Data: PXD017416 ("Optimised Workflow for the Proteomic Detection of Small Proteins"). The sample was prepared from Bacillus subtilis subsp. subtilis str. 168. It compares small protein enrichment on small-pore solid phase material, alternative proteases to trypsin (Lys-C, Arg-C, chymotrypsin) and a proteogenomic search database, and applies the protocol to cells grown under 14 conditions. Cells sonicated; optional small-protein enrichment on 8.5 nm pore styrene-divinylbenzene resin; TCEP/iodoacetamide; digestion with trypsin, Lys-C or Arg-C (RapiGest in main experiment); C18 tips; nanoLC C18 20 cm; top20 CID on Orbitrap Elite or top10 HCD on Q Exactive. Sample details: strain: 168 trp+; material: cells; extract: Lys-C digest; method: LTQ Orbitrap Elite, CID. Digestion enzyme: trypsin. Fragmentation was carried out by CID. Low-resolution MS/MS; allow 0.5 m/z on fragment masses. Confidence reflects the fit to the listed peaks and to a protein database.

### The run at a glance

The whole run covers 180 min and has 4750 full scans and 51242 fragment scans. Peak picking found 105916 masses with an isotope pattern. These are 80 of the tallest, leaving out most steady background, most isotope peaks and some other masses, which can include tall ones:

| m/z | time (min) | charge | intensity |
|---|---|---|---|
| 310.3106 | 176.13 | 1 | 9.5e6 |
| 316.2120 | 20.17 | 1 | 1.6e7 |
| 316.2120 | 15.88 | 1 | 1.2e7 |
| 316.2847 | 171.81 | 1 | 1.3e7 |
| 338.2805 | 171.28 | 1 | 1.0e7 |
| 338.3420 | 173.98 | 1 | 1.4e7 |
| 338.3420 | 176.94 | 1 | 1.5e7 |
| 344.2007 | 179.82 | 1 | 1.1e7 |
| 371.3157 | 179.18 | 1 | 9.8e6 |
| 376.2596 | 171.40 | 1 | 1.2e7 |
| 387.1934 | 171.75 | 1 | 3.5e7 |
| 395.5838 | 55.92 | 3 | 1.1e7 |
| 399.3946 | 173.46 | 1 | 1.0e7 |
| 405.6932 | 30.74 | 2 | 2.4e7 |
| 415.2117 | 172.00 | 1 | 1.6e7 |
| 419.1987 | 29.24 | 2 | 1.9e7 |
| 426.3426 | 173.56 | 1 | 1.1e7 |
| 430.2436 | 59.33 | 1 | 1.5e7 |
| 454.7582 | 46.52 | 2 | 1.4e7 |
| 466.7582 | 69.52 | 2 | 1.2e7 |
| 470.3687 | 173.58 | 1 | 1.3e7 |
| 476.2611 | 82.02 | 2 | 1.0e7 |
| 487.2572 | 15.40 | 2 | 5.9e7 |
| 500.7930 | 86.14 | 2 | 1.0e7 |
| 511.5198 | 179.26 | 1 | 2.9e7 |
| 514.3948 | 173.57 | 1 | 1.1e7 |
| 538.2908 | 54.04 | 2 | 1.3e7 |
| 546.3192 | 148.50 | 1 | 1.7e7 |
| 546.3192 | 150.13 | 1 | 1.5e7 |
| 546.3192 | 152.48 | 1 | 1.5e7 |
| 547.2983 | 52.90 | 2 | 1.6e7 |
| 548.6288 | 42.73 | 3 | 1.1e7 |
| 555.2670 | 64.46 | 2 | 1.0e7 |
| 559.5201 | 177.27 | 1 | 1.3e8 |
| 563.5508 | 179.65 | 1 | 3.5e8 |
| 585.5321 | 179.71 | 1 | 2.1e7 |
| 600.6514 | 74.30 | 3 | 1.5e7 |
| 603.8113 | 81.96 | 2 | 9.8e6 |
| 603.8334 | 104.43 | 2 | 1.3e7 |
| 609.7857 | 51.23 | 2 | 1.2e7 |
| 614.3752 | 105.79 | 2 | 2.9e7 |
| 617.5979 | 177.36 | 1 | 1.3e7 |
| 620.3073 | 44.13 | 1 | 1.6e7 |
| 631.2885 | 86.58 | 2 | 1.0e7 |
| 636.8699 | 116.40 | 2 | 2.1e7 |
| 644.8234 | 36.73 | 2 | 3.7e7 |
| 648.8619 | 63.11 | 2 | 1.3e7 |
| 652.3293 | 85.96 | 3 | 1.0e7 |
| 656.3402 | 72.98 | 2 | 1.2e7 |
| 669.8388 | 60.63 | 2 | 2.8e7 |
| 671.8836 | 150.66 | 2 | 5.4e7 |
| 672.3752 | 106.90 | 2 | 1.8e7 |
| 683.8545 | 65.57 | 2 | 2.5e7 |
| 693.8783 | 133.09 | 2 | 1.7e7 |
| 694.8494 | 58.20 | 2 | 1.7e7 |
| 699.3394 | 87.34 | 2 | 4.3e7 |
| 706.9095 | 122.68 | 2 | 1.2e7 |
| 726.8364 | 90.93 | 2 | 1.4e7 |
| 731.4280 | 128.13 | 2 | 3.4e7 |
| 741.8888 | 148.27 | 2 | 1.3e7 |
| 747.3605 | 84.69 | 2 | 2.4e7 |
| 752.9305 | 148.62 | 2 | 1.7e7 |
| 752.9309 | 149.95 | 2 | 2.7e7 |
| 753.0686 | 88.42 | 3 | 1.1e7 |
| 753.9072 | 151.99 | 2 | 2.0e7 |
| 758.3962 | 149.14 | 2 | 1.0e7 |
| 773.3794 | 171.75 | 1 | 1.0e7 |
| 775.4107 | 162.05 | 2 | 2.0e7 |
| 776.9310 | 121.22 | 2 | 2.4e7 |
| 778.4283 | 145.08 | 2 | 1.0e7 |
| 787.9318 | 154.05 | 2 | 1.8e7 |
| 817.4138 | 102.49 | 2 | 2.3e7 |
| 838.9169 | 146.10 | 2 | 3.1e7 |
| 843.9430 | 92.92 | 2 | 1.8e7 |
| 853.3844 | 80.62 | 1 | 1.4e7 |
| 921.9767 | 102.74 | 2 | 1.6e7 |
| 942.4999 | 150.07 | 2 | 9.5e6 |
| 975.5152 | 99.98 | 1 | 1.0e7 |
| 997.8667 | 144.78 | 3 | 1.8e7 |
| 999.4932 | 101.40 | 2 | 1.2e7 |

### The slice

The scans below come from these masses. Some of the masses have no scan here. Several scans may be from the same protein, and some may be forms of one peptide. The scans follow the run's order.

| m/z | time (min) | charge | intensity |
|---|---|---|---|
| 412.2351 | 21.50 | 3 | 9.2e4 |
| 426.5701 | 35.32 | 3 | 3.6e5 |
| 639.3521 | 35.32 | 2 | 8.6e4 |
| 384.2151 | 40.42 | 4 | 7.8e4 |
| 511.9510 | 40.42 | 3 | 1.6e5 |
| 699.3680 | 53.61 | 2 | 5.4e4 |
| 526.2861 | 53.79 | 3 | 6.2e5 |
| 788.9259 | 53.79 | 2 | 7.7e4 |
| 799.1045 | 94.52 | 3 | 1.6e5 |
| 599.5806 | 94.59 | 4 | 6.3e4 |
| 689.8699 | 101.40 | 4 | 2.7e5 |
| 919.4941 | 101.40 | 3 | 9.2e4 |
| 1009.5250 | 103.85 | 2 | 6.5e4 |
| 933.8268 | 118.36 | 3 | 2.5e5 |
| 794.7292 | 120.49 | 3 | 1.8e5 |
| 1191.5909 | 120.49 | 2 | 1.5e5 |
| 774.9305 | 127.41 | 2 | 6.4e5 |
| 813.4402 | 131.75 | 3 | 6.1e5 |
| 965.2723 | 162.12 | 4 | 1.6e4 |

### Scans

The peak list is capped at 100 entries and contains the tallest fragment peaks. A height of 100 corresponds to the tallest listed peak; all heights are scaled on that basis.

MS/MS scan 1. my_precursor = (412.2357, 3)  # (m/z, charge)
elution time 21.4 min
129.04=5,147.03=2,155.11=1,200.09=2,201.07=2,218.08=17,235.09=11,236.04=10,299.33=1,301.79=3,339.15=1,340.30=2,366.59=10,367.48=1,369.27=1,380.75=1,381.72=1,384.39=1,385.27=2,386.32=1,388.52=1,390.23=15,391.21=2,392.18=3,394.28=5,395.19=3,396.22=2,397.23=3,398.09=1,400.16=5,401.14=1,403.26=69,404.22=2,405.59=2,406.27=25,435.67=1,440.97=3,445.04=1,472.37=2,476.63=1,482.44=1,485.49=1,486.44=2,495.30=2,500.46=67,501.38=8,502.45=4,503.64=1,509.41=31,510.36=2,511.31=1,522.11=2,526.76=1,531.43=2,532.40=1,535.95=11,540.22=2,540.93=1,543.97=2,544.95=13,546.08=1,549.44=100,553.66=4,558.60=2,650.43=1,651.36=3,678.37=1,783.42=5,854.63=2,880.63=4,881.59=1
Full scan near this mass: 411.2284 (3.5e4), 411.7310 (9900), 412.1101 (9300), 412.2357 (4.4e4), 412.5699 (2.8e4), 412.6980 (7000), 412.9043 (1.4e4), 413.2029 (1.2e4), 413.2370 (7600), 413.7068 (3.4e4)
ID: HPGIVERVEAK (very high)
Protein: DNA-directed RNA polymerase subunit beta (rpoB, P37870)
Assigned peaks: {"y2": 218.08, "y5(2+)": 301.79, "y10(2+)": 549.44, "b2": 235.09, "b9(2+)": 509.41, "b10(2+)": 544.95, "y1-H2O": 129.04, "b10-H2O(2+)": 535.95, "y6(2+) or y10(3+)": 366.59, "b9-H2O(2+) or y9(2+)": 500.46, "precursor-H2O(3+)": 406.27}

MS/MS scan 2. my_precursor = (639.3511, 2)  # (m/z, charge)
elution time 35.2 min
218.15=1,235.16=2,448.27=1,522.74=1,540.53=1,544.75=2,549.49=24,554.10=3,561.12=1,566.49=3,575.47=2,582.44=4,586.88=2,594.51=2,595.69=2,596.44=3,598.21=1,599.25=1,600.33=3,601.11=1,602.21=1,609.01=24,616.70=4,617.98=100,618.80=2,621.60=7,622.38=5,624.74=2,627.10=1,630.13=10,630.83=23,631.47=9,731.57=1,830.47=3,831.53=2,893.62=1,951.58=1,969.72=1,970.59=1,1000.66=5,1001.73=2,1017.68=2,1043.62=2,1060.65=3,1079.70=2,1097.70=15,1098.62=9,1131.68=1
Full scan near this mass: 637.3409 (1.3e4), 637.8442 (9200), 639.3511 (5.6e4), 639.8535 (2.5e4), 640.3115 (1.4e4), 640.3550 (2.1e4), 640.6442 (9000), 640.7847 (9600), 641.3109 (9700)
ID: [+43.0058]-HPGIVERVEAK (high)
Protein: DNA-directed RNA polymerase subunit beta (rpoB, P37870)
Assigned peaks: {"y7": 830.47, "y9": 1000.66, "y10": 1097.70, "y10(2+)": 549.49, "b9": 1060.65, "b10(2+)": 566.49, "precursor-H2O(2+)": 630.13, "y7 13C": 831.53, "y9 13C": 1001.73, "y10 13C": 1098.62}

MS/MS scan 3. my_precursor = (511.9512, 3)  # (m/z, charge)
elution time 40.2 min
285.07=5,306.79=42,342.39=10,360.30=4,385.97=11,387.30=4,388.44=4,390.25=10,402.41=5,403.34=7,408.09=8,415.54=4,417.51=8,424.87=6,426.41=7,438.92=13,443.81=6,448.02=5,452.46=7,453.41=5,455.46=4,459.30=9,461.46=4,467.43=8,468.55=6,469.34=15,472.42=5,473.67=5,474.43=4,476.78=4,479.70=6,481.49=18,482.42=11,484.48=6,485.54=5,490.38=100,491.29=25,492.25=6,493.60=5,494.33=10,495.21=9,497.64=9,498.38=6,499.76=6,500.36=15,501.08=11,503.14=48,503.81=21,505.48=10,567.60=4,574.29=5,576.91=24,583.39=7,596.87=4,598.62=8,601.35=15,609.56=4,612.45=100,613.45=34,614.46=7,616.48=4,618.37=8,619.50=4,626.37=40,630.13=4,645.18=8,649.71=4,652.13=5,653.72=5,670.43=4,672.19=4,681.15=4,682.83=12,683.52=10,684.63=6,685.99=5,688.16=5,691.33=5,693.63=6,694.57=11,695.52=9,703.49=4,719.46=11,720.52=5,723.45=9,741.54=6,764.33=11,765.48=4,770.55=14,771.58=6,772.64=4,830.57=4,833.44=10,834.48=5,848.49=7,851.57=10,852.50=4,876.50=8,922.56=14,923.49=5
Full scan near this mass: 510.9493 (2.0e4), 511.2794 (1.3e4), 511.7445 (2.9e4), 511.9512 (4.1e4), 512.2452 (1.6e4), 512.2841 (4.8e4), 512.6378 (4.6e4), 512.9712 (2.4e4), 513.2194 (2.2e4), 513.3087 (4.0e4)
ID: ERDVTYSAPLRVK (very high)
Protein: DNA-directed RNA polymerase subunit beta (rpoB, P37870)
Assigned peaks: {"y3": 402.41, "y5": 612.45, "y5(2+)": 306.79, "y6": 683.52, "y6(2+)": 342.39, "y7": 770.55, "y7(2+)": 385.97, "y8(2+)": 467.43, "b4": 500.36, "b5": 601.35, "b6": 764.33, "b7": 851.57, "b8": 922.56, "b11(2+)": 645.18, "b12(2+)": 694.57, "b7-H2O": 833.44, "y5 13C": 613.45, "y6 13C": 684.63, "b6 13C": 765.48, "y7 13C": 771.58, "b7-H2O 13C": 834.48, "b7 13C": 852.50, "b8 13C": 923.49}

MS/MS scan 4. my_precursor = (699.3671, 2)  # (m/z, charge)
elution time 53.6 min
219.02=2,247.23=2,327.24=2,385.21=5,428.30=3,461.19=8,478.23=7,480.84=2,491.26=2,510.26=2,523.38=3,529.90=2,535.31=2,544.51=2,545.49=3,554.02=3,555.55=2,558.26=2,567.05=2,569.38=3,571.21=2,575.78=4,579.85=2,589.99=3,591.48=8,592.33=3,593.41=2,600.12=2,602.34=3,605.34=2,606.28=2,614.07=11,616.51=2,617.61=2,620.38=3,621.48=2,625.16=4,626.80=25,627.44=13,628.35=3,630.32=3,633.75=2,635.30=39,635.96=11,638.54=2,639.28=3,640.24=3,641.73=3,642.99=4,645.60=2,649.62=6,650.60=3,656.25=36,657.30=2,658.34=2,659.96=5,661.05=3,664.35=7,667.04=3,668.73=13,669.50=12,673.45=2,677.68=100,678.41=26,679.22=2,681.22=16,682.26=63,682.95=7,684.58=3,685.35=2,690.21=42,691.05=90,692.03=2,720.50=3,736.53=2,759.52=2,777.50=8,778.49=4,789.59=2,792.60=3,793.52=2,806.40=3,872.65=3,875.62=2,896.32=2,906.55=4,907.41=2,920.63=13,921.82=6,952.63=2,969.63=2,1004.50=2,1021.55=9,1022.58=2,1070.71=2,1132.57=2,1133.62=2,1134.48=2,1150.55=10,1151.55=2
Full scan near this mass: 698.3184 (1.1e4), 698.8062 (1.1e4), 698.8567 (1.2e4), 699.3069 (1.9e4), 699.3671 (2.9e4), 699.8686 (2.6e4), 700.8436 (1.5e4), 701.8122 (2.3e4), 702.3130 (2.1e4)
ID: unassigned

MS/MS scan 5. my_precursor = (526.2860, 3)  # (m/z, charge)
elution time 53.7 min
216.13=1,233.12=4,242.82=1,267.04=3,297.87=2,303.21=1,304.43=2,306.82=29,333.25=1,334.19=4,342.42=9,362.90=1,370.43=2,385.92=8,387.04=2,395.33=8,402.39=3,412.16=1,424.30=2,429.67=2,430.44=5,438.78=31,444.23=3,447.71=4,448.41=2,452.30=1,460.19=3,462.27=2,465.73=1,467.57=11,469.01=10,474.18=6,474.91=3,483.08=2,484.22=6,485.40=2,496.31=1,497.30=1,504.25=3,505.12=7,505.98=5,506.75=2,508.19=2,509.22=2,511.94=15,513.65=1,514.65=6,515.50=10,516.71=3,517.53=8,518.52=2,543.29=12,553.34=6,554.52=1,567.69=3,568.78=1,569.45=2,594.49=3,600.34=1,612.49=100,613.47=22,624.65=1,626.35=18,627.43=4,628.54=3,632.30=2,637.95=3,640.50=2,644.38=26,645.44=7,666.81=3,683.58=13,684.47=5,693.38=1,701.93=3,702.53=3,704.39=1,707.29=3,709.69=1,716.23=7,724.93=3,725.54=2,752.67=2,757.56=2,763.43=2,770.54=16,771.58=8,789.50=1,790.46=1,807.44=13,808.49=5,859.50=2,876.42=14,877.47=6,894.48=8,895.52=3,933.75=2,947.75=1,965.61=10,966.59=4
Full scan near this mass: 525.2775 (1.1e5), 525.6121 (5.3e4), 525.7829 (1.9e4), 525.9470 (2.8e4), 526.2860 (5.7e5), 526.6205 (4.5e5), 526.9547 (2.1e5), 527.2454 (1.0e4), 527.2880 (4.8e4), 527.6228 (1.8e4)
Compared with scan 3, this peptide measures about 43.00 Da heavier. Recurring here: that scan's y3, y5, y5(2+), y6, y6(2+), y7, y7(2+) and y8(2+). Moved by the same mass: scan 3's b4 to 543.29, b5 to 644.38, b6 to 807.44, b7 to 894.48, b8 to 965.61.
ID: [+43.0058]-ERDVTYSAPLRVK (high)
Protein: DNA-directed RNA polymerase subunit beta (rpoB, P37870)
Assigned peaks: {"y3": 402.39, "y4": 515.50, "y5": 612.49, "y5(2+)": 306.82, "y6": 683.58, "y6(2+)": 342.42, "y7": 770.54, "y7(2+)": 385.92, "y8(2+)": 467.57, "y12(3+)": 469.01, "b3": 444.23, "b4": 543.29, "b5": 644.38, "b6": 807.44, "b7": 894.48, "b8": 965.61, "y5-H2O": 594.49, "b5-H2O": 626.35, "b7-H2O": 876.42, "b7-H2O(2+)": 438.78, "y5 13C": 613.47, "b5 13C": 645.44, "y6 13C": 684.47, "y7 13C": 771.58, "b6 13C": 808.49, "b7 13C": 895.52, "b8 13C": 966.59}

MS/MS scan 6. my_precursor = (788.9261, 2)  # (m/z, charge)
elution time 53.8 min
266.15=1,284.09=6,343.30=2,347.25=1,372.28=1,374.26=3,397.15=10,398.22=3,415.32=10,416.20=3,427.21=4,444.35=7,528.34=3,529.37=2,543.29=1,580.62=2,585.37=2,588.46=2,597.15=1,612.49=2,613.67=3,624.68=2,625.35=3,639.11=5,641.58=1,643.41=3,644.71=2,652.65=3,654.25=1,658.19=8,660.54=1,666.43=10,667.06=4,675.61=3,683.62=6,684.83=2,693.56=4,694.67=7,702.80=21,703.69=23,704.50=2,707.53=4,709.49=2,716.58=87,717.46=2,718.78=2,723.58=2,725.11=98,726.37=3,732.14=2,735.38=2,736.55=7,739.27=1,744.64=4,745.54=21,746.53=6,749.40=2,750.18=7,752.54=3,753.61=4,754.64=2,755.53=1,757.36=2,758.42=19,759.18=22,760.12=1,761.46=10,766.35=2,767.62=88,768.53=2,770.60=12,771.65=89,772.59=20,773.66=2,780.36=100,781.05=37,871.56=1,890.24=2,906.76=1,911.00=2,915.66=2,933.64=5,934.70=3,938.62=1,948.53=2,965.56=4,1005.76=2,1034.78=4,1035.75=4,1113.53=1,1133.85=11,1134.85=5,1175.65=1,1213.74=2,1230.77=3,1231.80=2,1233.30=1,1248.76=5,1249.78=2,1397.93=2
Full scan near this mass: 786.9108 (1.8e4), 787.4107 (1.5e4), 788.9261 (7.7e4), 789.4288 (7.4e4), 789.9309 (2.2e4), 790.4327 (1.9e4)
Same neutral mass as scan 5, at another charge and at about the same time. Shared peaks include scan 5's b3, b8, y5, y6 and y7.
ID: [+43.0058]-ERDVTYSAPLRVK (moderate)
Protein: DNA-directed RNA polymerase subunit beta (rpoB, P37870), if the peptide is right
Assigned peaks: {"y5": 612.49, "y6": 683.62, "y7": 770.60, "y8": 933.64, "y9": 1034.78, "y10": 1133.85, "y11": 1248.76, "y12(2+)": 702.80, "b3": 444.35, "b8": 965.56, "y7-H2O": 752.54, "y7-NH3": 753.61, "y11-H2O": 1230.77, "b3-NH3": 427.21, "b11(2+) or y6-NH3": 666.43, "precursor-H2O(2+)": 780.36, "y7-NH3 13C": 754.64, "y8 13C": 934.70, "y10 13C": 1134.85, "y11 13C": 1249.78}

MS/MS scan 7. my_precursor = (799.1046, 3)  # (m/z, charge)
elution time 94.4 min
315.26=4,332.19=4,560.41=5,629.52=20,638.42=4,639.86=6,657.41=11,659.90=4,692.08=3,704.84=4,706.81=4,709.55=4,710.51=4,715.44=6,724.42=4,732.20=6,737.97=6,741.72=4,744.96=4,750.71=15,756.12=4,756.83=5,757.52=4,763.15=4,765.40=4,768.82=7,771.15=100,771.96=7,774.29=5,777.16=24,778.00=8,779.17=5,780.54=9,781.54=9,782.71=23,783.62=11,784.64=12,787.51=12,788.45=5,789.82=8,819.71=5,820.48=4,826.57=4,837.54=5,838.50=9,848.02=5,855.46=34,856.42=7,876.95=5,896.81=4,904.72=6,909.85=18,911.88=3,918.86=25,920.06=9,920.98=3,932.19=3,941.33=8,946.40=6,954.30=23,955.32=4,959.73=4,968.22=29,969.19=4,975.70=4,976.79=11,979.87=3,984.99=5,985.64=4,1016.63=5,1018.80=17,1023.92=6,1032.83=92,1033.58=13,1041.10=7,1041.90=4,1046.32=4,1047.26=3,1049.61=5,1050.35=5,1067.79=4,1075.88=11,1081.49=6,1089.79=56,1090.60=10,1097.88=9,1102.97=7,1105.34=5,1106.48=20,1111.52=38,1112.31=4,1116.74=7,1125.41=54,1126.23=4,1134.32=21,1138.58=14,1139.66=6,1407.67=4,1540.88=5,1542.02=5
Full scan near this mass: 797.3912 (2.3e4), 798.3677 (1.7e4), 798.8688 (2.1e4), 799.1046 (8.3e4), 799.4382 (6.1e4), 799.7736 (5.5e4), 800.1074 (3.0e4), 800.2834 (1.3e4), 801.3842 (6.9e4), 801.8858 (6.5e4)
ID: ALLEIYERLRPGEPPTVENAK (very high)
Protein: DNA-directed RNA polymerase subunit beta (rpoB, P37870)
Assigned peaks: {"y3": 332.19, "y5": 560.41, "y8": 855.46, "y11": 1138.58, "y13": 1407.67, "y14(2+)": 782.71, "y17(2+)": 984.99, "y17(3+)": 657.41, "y18(2+)": 1049.61, "y19(2+)": 1106.48, "b10(2+)": 629.52, "b13": 1540.88, "b13(2+)": 771.15, "b16(2+)": 918.86, "b17(2+)": 968.22, "b18(2+)": 1032.83, "b19(2+)": 1089.79, "b20(2+)": 1125.41, "b20(3+)": 750.71, "b16-H2O(2+) or b16-NH3(2+)": 909.85, "y8 13C": 856.42, "y11 13C": 1139.66, "b13 13C": 1542.02}

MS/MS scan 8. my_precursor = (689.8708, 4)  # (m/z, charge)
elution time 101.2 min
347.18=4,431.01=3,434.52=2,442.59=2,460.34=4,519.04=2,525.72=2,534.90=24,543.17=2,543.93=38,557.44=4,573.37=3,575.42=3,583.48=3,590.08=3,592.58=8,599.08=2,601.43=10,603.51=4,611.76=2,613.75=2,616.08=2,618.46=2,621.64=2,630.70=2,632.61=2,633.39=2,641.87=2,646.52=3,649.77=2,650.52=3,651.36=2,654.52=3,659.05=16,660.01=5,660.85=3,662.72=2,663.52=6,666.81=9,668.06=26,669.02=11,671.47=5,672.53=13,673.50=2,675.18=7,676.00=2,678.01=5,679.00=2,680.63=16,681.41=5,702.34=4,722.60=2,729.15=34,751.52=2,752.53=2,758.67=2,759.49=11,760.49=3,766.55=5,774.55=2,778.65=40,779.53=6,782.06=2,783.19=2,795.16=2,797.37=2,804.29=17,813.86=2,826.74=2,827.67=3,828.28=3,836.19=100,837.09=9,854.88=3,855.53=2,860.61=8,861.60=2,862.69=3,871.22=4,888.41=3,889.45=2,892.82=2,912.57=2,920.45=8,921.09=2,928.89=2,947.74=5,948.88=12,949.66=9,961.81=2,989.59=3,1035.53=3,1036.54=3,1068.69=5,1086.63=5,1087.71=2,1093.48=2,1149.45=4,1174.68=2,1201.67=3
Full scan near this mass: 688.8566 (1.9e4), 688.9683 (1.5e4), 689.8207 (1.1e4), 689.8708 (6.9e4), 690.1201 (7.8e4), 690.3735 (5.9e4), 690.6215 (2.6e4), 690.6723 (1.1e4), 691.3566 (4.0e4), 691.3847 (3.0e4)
ID: NRLFNQRLAETLVDPETGEILAEK (very high)
Protein: DNA-directed RNA polymerase subunit beta (rpoB, P37870)
Assigned peaks: {"y3": 347.18, "y4": 460.34, "y5": 573.37, "y6": 702.34, "y7": 759.49, "y8": 860.61, "y9": 989.59, "y10": 1086.63, "y10(2+)": 543.93, "y11": 1201.67, "y11(2+)": 601.43, "b11(2+)": 672.53, "b12(2+)": 729.15, "b13(2+)": 778.65, "b14(2+)": 836.19, "b16(2+)": 948.88, "b17(3+)": 666.81, "b21(3+)": 804.29, "y7 13C": 760.49, "y8 13C": 861.60, "y10 13C": 1087.71}

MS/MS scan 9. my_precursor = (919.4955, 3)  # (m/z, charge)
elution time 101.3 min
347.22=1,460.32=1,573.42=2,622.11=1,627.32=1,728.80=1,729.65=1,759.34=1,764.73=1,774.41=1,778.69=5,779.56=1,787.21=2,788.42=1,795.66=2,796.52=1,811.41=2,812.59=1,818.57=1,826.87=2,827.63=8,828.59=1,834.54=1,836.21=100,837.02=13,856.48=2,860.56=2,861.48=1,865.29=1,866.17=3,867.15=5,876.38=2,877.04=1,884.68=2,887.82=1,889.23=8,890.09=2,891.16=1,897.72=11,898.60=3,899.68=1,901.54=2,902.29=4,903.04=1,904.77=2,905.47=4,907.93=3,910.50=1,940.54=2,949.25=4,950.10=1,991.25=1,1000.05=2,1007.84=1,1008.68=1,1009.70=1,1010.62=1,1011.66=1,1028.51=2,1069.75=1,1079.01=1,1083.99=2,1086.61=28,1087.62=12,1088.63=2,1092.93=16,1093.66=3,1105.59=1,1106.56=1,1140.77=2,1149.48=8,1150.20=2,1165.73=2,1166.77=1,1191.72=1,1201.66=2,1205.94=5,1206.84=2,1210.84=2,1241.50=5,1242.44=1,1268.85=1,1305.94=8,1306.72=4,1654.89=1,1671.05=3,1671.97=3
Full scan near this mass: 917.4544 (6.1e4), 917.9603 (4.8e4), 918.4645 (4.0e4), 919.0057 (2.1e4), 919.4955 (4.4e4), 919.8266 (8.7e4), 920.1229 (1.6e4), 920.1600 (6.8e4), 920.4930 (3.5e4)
Same neutral mass as scan 8, in a different charge state and at about the same time. Shared peaks include that scan's b13(2+), b14(2+), b16(2+), y8 and y10.
ID: NRLFNQRLAETLVDPETGEILAEK (very high)
Protein: DNA-directed RNA polymerase subunit beta (rpoB, P37870)
Assigned peaks: {"y8": 860.56, "y10": 1086.61, "b13(2+)": 778.69, "b14": 1671.05, "b14(2+)": 836.21, "b16(2+)": 949.25, "b19(2+)": 1092.93, "b20(2+)": 1149.48, "b21(2+)": 1205.94, "b22(2+)": 1241.50, "b23(2+)": 1305.94, "y17-H2O(2+)": 905.47, "a7": 901.54, "y8 13C": 861.48, "y10 13C": 1087.62, "b14 13C": 1671.97}

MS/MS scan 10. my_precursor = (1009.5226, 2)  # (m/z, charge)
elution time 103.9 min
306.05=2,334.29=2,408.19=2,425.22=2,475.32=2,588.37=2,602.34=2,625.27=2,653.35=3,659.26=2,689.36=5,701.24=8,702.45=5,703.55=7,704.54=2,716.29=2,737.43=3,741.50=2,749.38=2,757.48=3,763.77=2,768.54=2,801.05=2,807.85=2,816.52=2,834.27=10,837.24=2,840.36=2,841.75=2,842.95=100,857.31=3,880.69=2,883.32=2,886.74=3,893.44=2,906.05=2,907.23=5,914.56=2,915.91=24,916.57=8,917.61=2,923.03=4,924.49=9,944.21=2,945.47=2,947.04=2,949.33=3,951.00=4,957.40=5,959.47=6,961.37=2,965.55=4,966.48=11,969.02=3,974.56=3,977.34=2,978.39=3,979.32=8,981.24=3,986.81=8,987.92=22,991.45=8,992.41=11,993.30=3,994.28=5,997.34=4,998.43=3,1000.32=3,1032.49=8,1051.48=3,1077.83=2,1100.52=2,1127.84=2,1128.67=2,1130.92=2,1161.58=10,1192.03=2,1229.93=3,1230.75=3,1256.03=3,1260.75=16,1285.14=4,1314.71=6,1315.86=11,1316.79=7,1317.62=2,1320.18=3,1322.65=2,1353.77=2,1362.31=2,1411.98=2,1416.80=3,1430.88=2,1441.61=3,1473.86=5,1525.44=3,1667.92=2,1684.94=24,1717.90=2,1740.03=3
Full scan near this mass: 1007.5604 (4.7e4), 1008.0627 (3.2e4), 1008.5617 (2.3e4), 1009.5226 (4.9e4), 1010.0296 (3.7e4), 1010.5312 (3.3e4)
ID: [+57.0215]-LYPNGGVVEDEVTLQSIK (high)
Protein: DNA-directed RNA polymerase subunit beta (rpoB, P37870)
Assigned peaks: {"y4": 475.32, "y5": 588.37, "y6": 689.36, "y9": 1032.49, "y10": 1161.58, "y11": 1260.75, "y13": 1416.80, "y14": 1473.86, "y14(2+)": 737.43, "y16": 1684.94, "y16(2+)": 842.95, "y17(2+)": 924.49, "b2": 334.29, "b5": 602.34, "b6": 659.26, "b11": 1230.75, "b13": 1430.88, "y16-NH3": 1667.92, "y16-H2O(2+)": 834.27, "b7-NH3": 741.50, "b8-NH3": 840.36, "y17-H2O(2+) or y17-NH3(2+)": 915.91}

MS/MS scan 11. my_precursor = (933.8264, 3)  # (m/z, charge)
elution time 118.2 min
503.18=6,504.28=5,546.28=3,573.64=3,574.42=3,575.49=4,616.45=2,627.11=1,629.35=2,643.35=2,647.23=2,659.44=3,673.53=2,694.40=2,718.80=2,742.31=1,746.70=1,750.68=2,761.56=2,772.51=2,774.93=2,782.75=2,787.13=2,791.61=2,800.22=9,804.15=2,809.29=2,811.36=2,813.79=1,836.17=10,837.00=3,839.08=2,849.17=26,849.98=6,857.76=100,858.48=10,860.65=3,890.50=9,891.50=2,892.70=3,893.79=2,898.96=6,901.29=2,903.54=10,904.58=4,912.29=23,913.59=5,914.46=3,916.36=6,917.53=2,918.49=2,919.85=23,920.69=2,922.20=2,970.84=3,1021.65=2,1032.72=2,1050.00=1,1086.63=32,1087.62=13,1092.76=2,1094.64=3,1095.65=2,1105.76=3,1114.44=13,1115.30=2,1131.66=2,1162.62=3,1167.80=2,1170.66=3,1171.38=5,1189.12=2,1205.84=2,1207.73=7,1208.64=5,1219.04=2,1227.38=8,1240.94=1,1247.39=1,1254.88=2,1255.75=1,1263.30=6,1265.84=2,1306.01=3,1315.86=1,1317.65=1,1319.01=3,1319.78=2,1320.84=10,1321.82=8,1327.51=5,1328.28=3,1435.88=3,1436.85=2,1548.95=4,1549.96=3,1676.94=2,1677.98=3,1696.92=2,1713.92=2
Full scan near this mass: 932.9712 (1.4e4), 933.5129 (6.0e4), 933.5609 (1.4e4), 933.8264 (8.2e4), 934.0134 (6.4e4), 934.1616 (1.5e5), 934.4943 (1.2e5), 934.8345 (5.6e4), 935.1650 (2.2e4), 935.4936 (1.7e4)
ID: [+43.0058]-NRLFNQRLAETLVDPETGEILAEK (very low)
Protein: DNA-directed RNA polymerase subunit beta (rpoB, P37870), if the peptide is right
Assigned peaks: {"y8": 860.65, "y10": 1086.63, "b10(2+)": 643.35, "b12(2+)": 750.68, "b13(2+)": 800.22, "b19(2+)": 1114.44, "b20(2+)": 1170.66, "b21(2+)": 1227.38, "b22-H2O(3+)": 836.17, "y16-H2O(2+) or b14-NH3(2+)": 849.17, "b14(2+) or y16(2+)": 857.76, "y10 13C": 1087.62}

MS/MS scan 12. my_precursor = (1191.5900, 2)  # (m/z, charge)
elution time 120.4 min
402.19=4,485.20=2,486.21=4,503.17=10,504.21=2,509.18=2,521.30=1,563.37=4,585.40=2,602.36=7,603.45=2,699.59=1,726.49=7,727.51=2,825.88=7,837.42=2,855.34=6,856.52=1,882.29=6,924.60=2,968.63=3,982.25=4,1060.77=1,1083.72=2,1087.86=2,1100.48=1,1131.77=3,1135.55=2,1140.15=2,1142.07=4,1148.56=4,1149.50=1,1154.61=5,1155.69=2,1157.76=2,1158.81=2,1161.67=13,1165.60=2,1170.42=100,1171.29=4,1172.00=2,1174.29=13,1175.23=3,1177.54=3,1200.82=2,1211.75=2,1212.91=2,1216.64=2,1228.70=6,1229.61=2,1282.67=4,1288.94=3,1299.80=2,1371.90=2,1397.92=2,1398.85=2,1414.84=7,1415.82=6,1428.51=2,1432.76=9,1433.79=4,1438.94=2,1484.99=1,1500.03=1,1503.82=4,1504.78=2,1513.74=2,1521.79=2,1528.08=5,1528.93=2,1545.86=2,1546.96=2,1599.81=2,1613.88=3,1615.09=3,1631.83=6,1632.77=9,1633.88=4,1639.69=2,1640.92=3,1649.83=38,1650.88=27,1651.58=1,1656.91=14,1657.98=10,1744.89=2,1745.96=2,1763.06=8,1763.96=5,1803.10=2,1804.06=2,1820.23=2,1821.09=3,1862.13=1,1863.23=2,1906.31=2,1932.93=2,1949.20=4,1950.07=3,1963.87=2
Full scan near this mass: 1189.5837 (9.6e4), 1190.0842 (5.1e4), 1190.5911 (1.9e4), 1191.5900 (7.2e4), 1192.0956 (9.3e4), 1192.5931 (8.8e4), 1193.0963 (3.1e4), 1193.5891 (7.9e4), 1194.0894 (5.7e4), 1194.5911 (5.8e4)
ID: [+43.0058]-GFTATVIPNRGAWLEYETDAK (high)
Protein: DNA-directed RNA polymerase subunit beta (rpoB, P37870)
Assigned peaks: {"y5": 563.37, "y6": 726.49, "y7": 855.34, "y8": 968.63, "y9": 1154.61, "y11": 1282.67, "y14": 1649.83, "y15": 1763.06, "y17(2+)": 982.25, "b11": 1157.76, "b12": 1228.70, "b13": 1414.84, "b15": 1656.91, "y7-H2O": 837.42, "y14-H2O": 1631.83, "y14-NH3": 1632.77, "y15-NH3": 1745.96, "b4-H2O": 402.19, "b5-H2O": 503.17, "b6-H2O": 602.36, "b16-NH3": 1803.10, "b5-H2O 13C": 504.21, "b6-H2O 13C": 603.45, "y6 13C": 727.51, "y7 13C": 856.52, "y9 13C": 1155.69, "b11 13C": 1158.81, "b12 13C": 1229.61, "b13 13C": 1415.82, "y14-NH3 13C": 1633.88, "y14 13C": 1650.88, "b15 13C": 1657.98, "y15 13C": 1763.96, "b16-NH3 13C": 1804.06}

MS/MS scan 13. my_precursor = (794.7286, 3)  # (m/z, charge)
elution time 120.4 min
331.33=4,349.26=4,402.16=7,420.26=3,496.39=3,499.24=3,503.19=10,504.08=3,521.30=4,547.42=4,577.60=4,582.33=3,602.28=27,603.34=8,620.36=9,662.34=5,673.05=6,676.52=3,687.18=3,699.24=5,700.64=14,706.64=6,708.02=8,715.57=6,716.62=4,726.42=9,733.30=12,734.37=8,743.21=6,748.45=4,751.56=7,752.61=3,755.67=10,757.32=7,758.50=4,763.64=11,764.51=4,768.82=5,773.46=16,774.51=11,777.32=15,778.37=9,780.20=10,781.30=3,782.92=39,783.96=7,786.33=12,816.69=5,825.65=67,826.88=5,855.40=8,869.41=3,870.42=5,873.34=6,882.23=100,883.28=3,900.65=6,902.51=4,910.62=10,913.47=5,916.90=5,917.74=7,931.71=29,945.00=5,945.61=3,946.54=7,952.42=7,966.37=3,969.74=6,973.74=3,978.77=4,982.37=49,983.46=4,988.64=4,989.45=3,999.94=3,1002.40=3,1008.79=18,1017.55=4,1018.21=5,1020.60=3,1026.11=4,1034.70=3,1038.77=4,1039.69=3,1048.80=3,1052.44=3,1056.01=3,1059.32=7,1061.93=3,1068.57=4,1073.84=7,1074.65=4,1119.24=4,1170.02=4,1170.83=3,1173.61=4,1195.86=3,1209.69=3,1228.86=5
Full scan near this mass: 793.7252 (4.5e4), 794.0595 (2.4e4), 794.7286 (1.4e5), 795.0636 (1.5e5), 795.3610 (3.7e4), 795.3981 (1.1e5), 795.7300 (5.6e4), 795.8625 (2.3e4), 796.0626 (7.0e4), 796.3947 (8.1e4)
Same neutral mass as scan 12, at another charge and at about the same time. Shared peaks include that scan's y6, y7 and y17(2+).
ID: [+43.0058]-GFTATVIPNRGAWLEYETDAK (high)
Protein: DNA-directed RNA polymerase subunit beta (rpoB, P37870)
Assigned peaks: {"y6": 726.42, "y7": 855.40, "y13(2+)": 777.32, "y14(2+)": 825.65, "y15(2+)": 882.23, "y16(2+)": 931.71, "y17(2+)": 982.37, "b3": 349.26, "b4": 420.26, "b5": 521.30, "b6": 620.36, "b7": 733.30, "b13(2+)": 708.02, "b16(2+)": 910.62, "y18-H2O(2+)": 1008.79, "b5-H2O": 503.19, "b6-H2O": 602.28, "b14-H2O(2+) or y20-H2O(3+)": 755.67, "b5-H2O 13C": 504.08, "b6-H2O 13C": 603.34}

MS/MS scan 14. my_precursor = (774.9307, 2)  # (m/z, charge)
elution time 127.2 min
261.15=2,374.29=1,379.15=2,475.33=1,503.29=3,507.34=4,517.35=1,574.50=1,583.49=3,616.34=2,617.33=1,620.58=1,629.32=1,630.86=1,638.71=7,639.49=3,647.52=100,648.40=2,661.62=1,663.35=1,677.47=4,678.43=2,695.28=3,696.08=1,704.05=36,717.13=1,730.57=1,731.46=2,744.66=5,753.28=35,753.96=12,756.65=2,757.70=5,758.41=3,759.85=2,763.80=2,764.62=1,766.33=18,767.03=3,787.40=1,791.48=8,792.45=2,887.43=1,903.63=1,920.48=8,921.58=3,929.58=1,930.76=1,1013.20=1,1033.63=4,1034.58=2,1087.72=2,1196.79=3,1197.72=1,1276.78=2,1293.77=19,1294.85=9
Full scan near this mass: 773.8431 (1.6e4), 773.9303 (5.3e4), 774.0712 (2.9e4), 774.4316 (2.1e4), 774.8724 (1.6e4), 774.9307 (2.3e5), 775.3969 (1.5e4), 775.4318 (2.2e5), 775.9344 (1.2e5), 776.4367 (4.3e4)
ID: [+43.0058]-VLPYLENGIGFRK (high)
Protein: DNA-directed RNA polymerase subunit beta (rpoB, P37870)
Assigned peaks: {"y4": 507.34, "y6": 677.47, "y7": 791.48, "y8": 920.48, "y9": 1033.63, "y10": 1196.79, "y11": 1293.77, "y11(2+)": 647.52, "y12(2+)": 704.05, "b6": 758.41, "y6 13C": 678.43, "y7 13C": 792.45, "y8 13C": 921.58, "y9 13C": 1034.58, "y10 13C": 1197.72, "y11 13C": 1294.85}

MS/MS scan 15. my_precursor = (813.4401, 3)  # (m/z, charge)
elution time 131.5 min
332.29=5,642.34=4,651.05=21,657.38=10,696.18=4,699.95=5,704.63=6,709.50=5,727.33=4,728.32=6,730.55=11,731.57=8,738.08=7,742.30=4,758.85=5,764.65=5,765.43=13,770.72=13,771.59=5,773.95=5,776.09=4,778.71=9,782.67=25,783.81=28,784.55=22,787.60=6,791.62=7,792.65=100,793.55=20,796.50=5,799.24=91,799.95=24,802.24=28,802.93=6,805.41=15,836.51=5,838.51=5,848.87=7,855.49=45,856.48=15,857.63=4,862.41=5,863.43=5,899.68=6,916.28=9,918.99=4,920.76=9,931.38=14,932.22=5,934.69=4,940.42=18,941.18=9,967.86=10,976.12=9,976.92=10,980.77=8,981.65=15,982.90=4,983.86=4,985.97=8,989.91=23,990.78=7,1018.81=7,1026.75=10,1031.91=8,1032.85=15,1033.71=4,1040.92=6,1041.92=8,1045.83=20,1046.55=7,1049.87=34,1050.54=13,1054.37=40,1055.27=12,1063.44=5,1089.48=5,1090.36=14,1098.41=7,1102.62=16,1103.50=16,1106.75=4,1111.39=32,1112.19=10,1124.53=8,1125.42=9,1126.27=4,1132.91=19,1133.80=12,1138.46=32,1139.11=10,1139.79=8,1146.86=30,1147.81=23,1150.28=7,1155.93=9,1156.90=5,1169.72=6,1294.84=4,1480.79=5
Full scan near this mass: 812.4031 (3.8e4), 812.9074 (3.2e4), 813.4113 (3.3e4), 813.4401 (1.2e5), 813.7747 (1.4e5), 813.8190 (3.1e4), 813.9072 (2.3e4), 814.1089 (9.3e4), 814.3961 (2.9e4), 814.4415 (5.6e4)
Compared with scan 7, this peptide measures about 43.01 Da heavier. Shared peaks include that scan's y3, y8, y11, y14(2+), y17(3+) and y18(2+). Moved by the same mass, divided by the ion's charge: scan 7's b10(2+) to 651.05, b13(2+) to 792.65, b16(2+) to 940.42, b17(2+) to 989.91, b18(2+) to 1054.37.
ID: [+43.0058]-ALLEIYERLRPGEPPTVENAK (moderate)
Protein: DNA-directed RNA polymerase subunit beta (rpoB, P37870), if the peptide is right
Assigned peaks: {"y3": 332.29, "y8": 855.49, "y11": 1138.46, "y12": 1294.84, "y13(2+)": 704.63, "y14(2+)": 782.67, "y17(3+)": 657.38, "y18(2+)": 1049.87, "b10(2+)": 651.05, "b13(2+)": 792.65, "b16(2+)": 940.42, "b17(2+)": 989.91, "b18(2+)": 1054.37, "b19(2+)": 1111.39, "b20(2+)": 1146.86, "b17-H2O(2+)": 980.77, "y8 13C": 856.48}

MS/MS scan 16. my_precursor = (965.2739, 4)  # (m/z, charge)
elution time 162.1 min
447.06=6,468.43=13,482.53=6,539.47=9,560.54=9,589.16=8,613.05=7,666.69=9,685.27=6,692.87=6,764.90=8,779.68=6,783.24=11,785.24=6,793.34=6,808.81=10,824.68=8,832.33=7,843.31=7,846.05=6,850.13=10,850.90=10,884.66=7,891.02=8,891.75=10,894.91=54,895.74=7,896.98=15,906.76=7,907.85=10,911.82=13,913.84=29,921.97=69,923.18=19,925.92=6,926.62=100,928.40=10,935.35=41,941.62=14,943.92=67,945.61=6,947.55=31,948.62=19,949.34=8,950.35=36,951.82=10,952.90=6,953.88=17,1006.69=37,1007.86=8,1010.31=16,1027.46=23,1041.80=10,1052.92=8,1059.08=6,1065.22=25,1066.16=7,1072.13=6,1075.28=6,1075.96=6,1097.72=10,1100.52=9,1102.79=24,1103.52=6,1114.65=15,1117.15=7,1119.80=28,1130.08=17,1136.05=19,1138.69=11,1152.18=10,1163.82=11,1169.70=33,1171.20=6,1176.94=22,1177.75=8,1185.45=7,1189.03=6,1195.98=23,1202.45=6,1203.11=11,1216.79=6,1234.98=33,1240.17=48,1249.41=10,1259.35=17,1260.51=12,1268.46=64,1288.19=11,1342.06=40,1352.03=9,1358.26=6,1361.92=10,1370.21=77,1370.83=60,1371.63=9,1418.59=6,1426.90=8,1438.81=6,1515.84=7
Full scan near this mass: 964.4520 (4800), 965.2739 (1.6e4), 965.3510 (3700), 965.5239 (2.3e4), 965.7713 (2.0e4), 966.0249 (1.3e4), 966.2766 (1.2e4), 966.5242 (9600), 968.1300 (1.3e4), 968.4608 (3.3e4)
ID: [+43.0058]-LPVTVLLRALGFGSDQEILDLIGENEYLRNTLDK (low)
Protein: DNA-directed RNA polymerase subunit beta (rpoB, P37870), if the peptide is right
Assigned peaks: {"y15(2+)": 896.98, "y17(2+)": 1010.31, "y22(2+)": 1268.46, "y23(2+)": 1342.06, "y23(3+)": 894.91, "y24(2+)": 1370.21, "y25(2+)": 1426.90, "y25(3+)": 951.82, "y27(3+)": 1027.46, "y28(3+)": 1065.22, "y31(3+)": 1169.70, "y33(3+)": 1234.98, "b7": 779.68, "b8(2+)": 468.43, "b9": 1006.69, "b10": 1119.80, "b10(2+)": 560.54, "b11": 1176.94, "b11(2+)": 589.16, "y22-H2O(2+)": 1259.35, "y13(2+) or b15-H2O(2+)": 783.24, "b10-NH3 or y29(3+)": 1102.79, "y19(2+) or b21-H2O(2+)": 1138.69, "b9 13C": 1007.86, "b11 13C": 1177.75}

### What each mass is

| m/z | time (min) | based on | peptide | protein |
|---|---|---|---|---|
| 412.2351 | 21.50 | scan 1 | HPGIVERVEAK | rpoB |
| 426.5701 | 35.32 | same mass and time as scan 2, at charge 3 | [+43.0058]-HPGIVERVEAK | rpoB |
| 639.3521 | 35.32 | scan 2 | [+43.0058]-HPGIVERVEAK | rpoB |
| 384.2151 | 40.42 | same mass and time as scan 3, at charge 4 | ERDVTYSAPLRVK | rpoB |
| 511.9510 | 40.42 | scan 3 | ERDVTYSAPLRVK | rpoB |
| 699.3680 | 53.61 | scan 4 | no label | - |
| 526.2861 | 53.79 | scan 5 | [+43.0058]-ERDVTYSAPLRVK | rpoB |
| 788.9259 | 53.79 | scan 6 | [+43.0058]-ERDVTYSAPLRVK (uncertain) | rpoB, if the peptide is right |
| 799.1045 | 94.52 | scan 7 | ALLEIYERLRPGEPPTVENAK | rpoB |
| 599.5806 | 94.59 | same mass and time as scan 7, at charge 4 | ALLEIYERLRPGEPPTVENAK | rpoB |
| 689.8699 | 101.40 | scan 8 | NRLFNQRLAETLVDPETGEILAEK | rpoB |
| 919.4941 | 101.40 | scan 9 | NRLFNQRLAETLVDPETGEILAEK | rpoB |
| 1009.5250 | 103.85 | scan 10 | [+57.0215]-LYPNGGVVEDEVTLQSIK | rpoB |
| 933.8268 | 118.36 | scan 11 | [+43.0058]-NRLFNQRLAETLVDPETGEILAEK (only a guess) | rpoB, if the peptide is right |
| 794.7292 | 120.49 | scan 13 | [+43.0058]-GFTATVIPNRGAWLEYETDAK | rpoB |
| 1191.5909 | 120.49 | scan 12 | [+43.0058]-GFTATVIPNRGAWLEYETDAK | rpoB |
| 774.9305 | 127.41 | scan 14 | [+43.0058]-VLPYLENGIGFRK | rpoB |
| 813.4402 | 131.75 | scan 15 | [+43.0058]-ALLEIYERLRPGEPPTVENAK (uncertain) | rpoB, if the peptide is right |
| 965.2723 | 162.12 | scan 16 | [+43.0058]-LPVTVLLRALGFGSDQEILDLIGENEYLRNTLDK (uncertain) | rpoB, if the peptide is right |

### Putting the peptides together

- Scans 1, 2, 3, 5, 7, 8, 9, 10, 12, 13 and 14: 7 peptides of DNA-directed RNA polymerase subunit beta (rpoB, P37870). These scans cover residues 83-95, 157-177, 232-252, 283-306, 318-348 and 678-688 of its 1193 residues. Scans 6, 11, 15 and 16 may belong here too.